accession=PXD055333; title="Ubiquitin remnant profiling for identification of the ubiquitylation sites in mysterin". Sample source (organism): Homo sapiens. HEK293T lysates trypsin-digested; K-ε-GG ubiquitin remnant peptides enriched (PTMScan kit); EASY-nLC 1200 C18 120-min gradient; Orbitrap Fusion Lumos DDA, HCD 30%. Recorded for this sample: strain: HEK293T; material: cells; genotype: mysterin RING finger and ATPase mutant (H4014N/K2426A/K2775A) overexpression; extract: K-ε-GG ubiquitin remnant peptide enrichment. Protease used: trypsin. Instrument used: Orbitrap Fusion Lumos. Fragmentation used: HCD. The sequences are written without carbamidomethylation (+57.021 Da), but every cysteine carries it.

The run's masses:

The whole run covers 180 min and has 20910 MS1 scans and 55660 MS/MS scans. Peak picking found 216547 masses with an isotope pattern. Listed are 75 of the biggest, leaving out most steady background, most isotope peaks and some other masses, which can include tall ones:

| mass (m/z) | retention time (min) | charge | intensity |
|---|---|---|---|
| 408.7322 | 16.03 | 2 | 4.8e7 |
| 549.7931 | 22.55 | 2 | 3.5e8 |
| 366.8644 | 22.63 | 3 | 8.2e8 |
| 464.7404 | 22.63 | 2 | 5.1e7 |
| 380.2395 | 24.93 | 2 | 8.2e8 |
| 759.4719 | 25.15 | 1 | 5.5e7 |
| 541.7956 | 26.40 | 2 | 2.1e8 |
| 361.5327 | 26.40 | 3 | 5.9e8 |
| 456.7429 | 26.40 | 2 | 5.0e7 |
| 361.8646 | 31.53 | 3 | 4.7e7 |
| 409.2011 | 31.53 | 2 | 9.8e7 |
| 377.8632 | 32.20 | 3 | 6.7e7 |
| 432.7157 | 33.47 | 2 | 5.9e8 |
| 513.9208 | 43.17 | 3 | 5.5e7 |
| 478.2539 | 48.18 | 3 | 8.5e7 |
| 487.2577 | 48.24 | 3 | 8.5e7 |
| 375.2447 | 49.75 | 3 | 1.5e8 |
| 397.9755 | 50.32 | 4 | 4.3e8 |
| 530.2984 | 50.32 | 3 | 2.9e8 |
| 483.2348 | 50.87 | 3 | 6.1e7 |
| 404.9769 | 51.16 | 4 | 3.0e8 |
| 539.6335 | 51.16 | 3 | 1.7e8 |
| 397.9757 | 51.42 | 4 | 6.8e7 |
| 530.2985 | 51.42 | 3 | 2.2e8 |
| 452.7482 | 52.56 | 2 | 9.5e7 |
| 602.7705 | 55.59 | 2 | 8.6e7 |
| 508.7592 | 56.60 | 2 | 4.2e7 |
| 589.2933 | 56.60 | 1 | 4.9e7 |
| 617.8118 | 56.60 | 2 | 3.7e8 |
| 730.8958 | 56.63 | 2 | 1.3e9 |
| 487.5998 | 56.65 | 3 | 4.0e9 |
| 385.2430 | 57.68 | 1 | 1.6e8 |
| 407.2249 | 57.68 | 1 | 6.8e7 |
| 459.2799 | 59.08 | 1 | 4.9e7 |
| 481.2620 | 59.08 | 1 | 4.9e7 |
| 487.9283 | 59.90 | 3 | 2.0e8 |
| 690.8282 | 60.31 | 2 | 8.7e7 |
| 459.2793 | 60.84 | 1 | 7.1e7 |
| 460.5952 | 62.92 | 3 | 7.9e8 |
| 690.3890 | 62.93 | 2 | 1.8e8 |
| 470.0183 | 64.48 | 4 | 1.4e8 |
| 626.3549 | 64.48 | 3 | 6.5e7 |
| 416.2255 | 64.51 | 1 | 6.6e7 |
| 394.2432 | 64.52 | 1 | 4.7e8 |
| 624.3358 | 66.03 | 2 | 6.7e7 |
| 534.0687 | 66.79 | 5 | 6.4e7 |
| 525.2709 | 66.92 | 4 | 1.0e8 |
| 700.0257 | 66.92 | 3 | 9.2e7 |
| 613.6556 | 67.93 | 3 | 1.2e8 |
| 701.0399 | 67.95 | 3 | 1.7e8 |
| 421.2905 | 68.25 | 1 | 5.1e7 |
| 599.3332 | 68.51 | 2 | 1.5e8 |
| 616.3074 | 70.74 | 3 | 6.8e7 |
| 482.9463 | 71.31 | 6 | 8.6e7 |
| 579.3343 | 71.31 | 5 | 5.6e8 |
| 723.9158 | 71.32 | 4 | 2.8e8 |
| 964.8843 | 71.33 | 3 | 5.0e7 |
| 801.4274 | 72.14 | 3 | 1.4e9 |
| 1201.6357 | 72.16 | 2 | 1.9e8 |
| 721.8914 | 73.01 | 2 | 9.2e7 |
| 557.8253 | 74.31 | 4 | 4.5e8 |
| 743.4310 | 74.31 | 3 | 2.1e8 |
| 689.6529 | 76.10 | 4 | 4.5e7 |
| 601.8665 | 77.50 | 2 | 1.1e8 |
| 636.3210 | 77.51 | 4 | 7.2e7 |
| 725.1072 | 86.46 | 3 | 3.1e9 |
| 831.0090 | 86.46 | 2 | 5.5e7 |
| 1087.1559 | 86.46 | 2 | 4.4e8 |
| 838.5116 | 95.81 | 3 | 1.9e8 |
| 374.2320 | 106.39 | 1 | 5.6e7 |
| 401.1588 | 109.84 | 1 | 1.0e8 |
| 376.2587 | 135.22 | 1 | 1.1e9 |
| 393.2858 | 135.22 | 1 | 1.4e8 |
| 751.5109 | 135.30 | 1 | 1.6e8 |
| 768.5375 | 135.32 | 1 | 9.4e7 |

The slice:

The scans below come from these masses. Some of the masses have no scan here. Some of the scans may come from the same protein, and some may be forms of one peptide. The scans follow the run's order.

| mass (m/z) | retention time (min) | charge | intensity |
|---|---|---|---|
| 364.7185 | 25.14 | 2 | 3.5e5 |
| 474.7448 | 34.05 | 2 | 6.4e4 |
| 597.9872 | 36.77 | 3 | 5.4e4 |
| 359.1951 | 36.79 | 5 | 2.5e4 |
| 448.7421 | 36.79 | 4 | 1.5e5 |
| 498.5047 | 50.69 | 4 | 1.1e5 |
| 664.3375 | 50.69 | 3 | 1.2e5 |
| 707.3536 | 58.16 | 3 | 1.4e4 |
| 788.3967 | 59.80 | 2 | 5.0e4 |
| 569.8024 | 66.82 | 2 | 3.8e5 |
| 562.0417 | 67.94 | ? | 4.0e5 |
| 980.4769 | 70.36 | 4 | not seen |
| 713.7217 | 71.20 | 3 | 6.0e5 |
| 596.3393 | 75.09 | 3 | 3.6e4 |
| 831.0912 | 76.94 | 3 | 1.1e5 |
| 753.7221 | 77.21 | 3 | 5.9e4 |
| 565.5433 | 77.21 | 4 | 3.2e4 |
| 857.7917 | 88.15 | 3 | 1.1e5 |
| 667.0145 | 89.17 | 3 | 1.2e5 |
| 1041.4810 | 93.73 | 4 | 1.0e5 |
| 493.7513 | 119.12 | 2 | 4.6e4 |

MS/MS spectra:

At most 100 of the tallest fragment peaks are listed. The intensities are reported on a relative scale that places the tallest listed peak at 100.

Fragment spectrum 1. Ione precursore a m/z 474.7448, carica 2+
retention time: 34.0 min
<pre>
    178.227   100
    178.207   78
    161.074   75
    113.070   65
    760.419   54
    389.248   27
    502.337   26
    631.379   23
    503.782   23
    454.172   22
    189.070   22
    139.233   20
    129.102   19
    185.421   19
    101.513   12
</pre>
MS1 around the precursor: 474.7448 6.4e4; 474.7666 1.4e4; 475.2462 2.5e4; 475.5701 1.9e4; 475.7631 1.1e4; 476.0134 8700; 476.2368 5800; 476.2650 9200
Putative IDs:
* GMEELK(gg)K: 0.95
Labelled peaks: 389.248 (y2 +K(gg)K), 502.337 (y3 +L), 631.379 (y4 +E), 760.419 (y5 +E), 189.070 (b2 +GM), 129.102 (y1-H2O), 161.074 (a2)

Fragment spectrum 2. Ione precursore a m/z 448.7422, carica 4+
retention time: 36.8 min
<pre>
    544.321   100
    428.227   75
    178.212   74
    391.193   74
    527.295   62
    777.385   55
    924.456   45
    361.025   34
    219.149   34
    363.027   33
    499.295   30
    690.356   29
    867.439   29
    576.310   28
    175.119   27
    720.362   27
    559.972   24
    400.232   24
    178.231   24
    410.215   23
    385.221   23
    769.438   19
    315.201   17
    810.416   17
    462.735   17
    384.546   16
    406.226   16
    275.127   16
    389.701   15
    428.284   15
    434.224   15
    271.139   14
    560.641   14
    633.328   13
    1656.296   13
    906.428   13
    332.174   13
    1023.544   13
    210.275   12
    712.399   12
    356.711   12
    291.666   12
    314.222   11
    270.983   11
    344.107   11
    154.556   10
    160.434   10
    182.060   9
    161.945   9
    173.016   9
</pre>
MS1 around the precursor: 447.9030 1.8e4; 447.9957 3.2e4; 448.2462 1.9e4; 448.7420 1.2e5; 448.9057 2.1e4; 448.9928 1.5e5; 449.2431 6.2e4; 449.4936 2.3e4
Putative IDs:
* RPSSVK(gg)VFSGK(gg)SER: 0.90
Labelled peaks: 175.119 (y1 +R), 391.193 (y3 +SE), 633.328 (y4 +K(gg)), 690.356 (y5 +G), 777.385 (y6 +S), 924.456 (y7 +F), 462.735 (y7²⁺), 428.227 (b4), 527.295 (b5 +V), 769.438 (b6 +K(gg)), 385.221 (b6²⁺), 410.215 (b4-H2O), 400.232 (a4), 712.399 (int. PSSVK(gg)V)

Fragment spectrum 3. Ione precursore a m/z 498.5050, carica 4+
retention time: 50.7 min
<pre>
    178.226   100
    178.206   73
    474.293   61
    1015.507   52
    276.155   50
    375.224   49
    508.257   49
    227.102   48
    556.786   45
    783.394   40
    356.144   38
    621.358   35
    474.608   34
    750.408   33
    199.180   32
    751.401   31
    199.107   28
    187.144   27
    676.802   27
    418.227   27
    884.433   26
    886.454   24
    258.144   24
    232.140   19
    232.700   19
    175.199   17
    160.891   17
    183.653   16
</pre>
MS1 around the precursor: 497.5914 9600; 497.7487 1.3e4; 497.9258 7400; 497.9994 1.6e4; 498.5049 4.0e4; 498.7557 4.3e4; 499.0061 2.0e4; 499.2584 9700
Putative IDs:
* SKK(gg)VEEAEPEEFVVEK: 0.55
* SK(gg)KVEEAEPEEFVVEK: 0.45
Localization is not certain.
Labelled peaks, taking the likeliest candidate: 276.155 (y2 +EK), 375.224 (y3 +V), 474.293 (y4 +V), 621.358 (y5 +F), 750.408 (y6 +E), 886.454 (b7), 1015.507 (b8 +E), 508.257 (b8²⁺), 556.786 (b9²⁺ +P), 258.144 (y2-H2O), 199.107 (b2-NH3), 227.102 (int. EP), 356.144 (int. EPE)

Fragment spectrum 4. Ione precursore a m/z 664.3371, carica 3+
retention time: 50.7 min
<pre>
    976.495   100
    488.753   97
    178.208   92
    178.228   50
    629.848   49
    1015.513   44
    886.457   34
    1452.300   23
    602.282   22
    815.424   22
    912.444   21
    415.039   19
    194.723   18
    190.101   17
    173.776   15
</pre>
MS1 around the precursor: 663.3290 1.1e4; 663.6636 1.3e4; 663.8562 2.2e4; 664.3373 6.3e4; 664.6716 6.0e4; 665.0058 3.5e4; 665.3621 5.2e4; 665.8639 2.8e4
Putative IDs:
* SK(gg)KVEEAEPEEFVVEK: 0.30
* SKK(gg)VEEAEPEEFVVEK: 0.25
Localization is not certain.
Labelled peaks, taking the likeliest candidate: 976.495 (y8), 488.753 (y8²⁺), 815.424 (b6), 886.457 (b7 +A), 1015.513 (b8 +E), 602.282 (int. PEEFV)

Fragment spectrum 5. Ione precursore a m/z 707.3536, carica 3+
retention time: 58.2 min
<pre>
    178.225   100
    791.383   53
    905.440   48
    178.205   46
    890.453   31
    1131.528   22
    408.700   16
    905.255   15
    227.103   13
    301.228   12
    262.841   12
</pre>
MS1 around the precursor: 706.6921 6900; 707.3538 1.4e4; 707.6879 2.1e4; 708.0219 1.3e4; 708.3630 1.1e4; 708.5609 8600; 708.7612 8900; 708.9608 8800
Putative IDs:
* KFDEGVASAPEVVDMQK(gg)R: 0.60
Labelled peaks: 791.383 (y5), 890.453 (y6 +V), 905.440 (b9), 1131.528 (b11 +PE), 408.700 (b8-H2O²⁺), 227.103 (int. PE)

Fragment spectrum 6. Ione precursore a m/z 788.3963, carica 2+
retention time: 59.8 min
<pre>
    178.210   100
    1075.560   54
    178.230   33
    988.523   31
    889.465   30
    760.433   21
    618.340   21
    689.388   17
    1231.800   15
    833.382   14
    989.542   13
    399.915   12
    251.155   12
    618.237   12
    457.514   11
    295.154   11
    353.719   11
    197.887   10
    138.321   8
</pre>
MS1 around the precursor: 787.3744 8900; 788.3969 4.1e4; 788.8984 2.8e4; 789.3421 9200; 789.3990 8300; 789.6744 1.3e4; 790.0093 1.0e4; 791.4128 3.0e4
Putative IDs:
* (ac)-SEK(gg)SVEAAAELSAK: 0.90
Labelled peaks: 618.340 (y6), 689.388 (y7 +A), 760.433 (y8 +A), 889.465 (y9 +E), 988.523 (y10 +V), 1075.560 (y11 +S)

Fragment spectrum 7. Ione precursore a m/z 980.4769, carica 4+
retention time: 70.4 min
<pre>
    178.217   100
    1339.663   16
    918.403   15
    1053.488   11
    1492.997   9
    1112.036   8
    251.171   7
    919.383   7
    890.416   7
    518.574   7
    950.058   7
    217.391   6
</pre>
Putative IDs:
* NPSTNFQEPVQPLTQQQVAQM(ox)QLK(gg)YYNSDVHR: 0.60
Labelled peaks: 890.416 (y7), 1053.488 (y8 +Y), 918.403 (b8)

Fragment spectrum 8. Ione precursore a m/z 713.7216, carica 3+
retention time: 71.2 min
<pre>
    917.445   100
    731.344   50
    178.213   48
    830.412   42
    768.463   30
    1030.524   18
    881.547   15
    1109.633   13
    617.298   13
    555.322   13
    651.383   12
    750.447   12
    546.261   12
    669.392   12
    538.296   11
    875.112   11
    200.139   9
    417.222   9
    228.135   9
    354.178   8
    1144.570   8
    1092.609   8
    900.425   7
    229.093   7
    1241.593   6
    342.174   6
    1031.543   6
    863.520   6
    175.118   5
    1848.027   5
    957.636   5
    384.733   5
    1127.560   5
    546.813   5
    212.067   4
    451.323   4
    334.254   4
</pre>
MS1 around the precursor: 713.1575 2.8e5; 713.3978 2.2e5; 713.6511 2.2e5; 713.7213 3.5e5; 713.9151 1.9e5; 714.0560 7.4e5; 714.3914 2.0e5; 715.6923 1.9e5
Putative IDs:
* EK(gg)ALIVLNNLSVNAENQR: 0.99
Labelled peaks: 175.118 (y1 +R), 417.222 (y3 +NQ), 546.261 (y4 +E), 617.298 (y5 +A), 731.344 (y6 +N), 830.412 (y7 +V), 917.445 (y8 +S), 1030.524 (y9 +L), 1144.570 (y10 +N), 669.392 (b5), 768.463 (b6 +V), 384.733 (b6²⁺), 881.547 (b7 +L), 1109.633 (b9 +NN), 555.322 (b9²⁺), 900.425 (y8-NH3), 1241.593 (y11-NH3), 354.178 (b2-H2O), 538.296 (b4-H2O), 651.383 (b5-H2O), 750.447 (b6-H2O), 1092.609 (b9-NH3), 546.813 (b9-NH3²⁺), 200.139 (int. LN-CO), 228.135 (int. LN), 229.093 (int. NN)

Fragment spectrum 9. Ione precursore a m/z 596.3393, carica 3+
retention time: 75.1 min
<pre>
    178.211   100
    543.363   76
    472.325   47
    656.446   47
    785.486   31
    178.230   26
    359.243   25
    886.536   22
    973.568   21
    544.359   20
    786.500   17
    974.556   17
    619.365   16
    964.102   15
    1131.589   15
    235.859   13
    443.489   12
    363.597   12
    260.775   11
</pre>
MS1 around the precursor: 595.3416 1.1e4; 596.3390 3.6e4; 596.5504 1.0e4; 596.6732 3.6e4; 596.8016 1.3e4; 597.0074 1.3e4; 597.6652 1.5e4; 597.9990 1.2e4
Putative IDs:
* GGVGK(gg)STISTELALALR: 0.90
Labelled peaks: 359.243 (y3 +ALR), 472.325 (y4 +L), 543.363 (y5 +A), 656.446 (y6 +L), 785.486 (y7 +E), 886.536 (y8 +T), 973.568 (y9 +S)

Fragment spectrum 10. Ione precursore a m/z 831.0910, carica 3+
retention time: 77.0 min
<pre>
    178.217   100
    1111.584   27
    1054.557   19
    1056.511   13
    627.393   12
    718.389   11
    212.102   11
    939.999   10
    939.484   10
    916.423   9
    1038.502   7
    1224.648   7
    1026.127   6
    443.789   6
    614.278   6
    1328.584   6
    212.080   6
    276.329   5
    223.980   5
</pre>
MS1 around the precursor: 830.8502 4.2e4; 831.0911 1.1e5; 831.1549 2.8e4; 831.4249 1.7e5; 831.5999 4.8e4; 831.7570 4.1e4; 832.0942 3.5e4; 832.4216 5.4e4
Putative IDs:
* SPSLDNPTPFPNLGPSENPLK(gg)R: 0.90
Labelled peaks: 627.393 (y4), 1054.557 (y8), 1111.584 (y9 +G), 1224.648 (y10 +L), 718.389 (y12²⁺ +PN), 939.484 (y16²⁺), 614.278 (b6), 1056.511 (b10), 1038.502 (b10-H2O), 212.102 (int. NP)

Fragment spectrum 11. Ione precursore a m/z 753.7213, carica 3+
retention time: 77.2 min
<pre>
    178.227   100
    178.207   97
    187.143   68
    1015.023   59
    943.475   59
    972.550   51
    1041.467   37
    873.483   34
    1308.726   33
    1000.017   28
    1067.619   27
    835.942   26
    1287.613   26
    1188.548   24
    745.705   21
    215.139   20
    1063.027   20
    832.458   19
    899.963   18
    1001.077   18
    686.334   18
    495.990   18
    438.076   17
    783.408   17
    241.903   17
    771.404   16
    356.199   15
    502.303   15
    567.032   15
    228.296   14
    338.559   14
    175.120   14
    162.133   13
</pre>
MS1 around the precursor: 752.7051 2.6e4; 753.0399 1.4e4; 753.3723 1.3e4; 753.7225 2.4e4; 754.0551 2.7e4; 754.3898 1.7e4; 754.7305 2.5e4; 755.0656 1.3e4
Putative IDs:
* KVEEAEPEEFVVEK(gg)VLDR: 0.90
Labelled peaks: 175.120 (y1 +R), 502.303 (y4 +VLD), 873.483 (y6 +EK(gg)), 972.550 (y7 +V), 686.334 (b6), 1041.467 (b9 +PEE), 1188.548 (b10 +F), 1287.613 (b11 +V), 943.475 (y15-NH3²⁺)

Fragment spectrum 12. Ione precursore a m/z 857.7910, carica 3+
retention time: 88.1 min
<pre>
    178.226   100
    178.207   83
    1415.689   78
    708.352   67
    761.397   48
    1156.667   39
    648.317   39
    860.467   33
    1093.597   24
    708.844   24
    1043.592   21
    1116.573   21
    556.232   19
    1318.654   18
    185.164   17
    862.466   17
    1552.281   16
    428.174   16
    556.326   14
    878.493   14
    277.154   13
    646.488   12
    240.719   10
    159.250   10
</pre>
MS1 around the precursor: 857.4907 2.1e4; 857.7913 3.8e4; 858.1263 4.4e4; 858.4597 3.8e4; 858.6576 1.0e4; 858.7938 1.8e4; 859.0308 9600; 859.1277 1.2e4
Putative IDs:
* VIQK(gg)ALEFIPSDQQVINEMVR: 0.90
Labelled peaks: 648.317 (y5), 761.397 (y6 +I), 860.467 (y7 +V), 1116.573 (y9 +QQ), 1318.654 (y11 +SD), 1415.689 (y12 +P), 708.352 (y12²⁺), 1043.592 (b8), 1156.667 (b9 +I), 878.493 (b7-H2O), 185.164 (a2)

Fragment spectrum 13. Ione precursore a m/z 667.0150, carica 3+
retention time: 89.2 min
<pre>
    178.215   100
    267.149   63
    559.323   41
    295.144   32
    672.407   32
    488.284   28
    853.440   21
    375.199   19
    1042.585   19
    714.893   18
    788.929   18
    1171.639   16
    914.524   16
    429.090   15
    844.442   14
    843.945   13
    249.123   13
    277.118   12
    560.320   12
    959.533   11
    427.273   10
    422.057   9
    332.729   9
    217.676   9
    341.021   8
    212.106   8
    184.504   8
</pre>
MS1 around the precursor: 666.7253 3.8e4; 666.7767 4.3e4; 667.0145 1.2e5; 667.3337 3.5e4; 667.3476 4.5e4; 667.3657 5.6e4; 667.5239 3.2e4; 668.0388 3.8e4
Putative IDs:
* FFEFGSLEQK(gg)LALAER: 0.99
Labelled peaks: 375.199 (y3 +AER), 488.284 (y4 +L), 559.323 (y5 +A), 672.407 (y6 +L), 914.524 (y7 +K(gg)), 1042.585 (y8 +Q), 1171.639 (y9 +E), 714.893 (y12²⁺ +GSL), 295.144 (b2 +FF), 843.945 (y14-H2O²⁺), 844.442 (y14-NH3²⁺), 267.149 (a2), 249.123 (int. FE-CO), 277.118 (int. FE)

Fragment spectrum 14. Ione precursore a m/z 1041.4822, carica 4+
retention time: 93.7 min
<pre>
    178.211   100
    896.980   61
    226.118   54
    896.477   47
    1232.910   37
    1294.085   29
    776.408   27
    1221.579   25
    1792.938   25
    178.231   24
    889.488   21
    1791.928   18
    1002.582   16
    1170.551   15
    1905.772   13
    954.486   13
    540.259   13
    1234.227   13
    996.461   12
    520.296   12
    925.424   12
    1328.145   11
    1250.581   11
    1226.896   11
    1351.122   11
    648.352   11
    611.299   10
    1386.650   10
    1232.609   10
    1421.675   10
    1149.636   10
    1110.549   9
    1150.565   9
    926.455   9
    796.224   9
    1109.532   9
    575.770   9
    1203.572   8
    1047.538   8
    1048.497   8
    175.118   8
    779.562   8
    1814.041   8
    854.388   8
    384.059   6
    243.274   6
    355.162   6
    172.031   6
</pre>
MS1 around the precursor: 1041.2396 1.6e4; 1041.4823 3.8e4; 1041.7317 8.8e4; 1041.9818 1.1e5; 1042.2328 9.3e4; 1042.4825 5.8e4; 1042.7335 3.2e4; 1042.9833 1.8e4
Putative IDs:
* (ac)-AEPQPPSGGLTDEAALSCCSDADPSTK(gg)DFLLQQTMLR: 0.90
Labelled peaks: 175.118 (y1 +R), 520.296 (y4 +TML), 648.352 (y5 +Q), 776.408 (y6 +Q), 889.488 (y7 +L), 1002.582 (y8 +L), 1149.636 (y9 +F), 1791.928 (y14), 896.477 (y14²⁺), 1170.551 (y19²⁺), 1250.581 (y20²⁺ +C), 1294.085 (y21²⁺ +S), 1421.675 (y24²⁺ +AAL), 355.162 (int. EPQ), 896.980 (y14²⁺ isotope), 1792.938 (y14 isotope)

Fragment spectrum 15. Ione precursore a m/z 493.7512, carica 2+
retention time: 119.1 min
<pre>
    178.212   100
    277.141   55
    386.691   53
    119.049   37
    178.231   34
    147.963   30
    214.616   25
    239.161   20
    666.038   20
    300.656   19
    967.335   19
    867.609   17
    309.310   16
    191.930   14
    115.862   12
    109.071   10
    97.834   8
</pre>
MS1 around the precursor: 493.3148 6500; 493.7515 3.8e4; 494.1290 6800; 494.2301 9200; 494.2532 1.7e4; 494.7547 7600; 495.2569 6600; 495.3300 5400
Putative IDs: not identified

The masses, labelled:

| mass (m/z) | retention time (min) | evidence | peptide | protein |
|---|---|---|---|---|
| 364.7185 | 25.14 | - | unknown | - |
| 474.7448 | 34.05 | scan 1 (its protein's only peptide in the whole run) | GMEELK(gg)K | TCERG1 (rests on one peptide) |
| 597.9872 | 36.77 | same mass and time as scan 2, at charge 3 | RPSSVK(gg)VFSGK(gg)SER | HNRNPL |
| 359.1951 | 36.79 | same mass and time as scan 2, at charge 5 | RPSSVK(gg)VFSGK(gg)SER | HNRNPL |
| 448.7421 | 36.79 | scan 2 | RPSSVK(gg)VFSGK(gg)SER | HNRNPL |
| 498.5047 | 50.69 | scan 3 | SKK(gg)VEEAEPEEFVVEK (site uncertain) | CBX3 |
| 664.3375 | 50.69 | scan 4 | SK(gg)KVEEAEPEEFVVEK (only a guess) | CBX3, if the peptide is right |
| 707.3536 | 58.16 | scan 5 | KFDEGVASAPEVVDMQK(gg)R (uncertain) | ASCC2, if the peptide is right |
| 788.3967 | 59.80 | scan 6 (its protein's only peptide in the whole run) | (ac)-SEK(gg)SVEAAAELSAK | PTMS (rests on one peptide) |
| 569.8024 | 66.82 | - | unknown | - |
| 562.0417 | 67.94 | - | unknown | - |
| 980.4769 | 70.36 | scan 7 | NPSTNFQEPVQPLTQQQVAQM(ox)QLK(gg)YYNSDVHR (uncertain) | SRM, if the peptide is right |
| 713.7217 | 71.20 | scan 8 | EK(gg)ALIVLNNLSVNAENQR | ARMCX3 |
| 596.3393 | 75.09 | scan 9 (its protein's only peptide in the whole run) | GGVGK(gg)STISTELALALR | NUBP2 (rests on one peptide) |
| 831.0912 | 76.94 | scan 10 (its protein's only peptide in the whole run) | SPSLDNPTPFPNLGPSENPLK(gg)R | IRF3 (rests on one peptide) |
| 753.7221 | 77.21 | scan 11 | KVEEAEPEEFVVEK(gg)VLDR | CBX3 |
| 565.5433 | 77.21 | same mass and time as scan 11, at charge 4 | KVEEAEPEEFVVEK(gg)VLDR | CBX3 |
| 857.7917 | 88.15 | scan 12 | VIQK(gg)ALEFIPSDQQVINEMVR | a variant or close relative of PUM1 |
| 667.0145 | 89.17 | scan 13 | FFEFGSLEQK(gg)LALAER | PUM1 |
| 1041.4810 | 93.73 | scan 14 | (ac)-AEPQPPSGGLTDEAALSCCSDADPSTK(gg)DFLLQQTMLR | GLO1 |
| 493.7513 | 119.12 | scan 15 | unknown | - |

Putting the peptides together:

- Scans 3 and 11: 2 peptides of Chromobox protein homolog 3 (CBX3, Q13185). These scans cover residues 19-38 of its 183 residues. Scan 4 may belong here too.
- Scans 12 and 13: 2 peptides of Pumilio homolog 1 (PUM1, Q14671) or of its close relatives.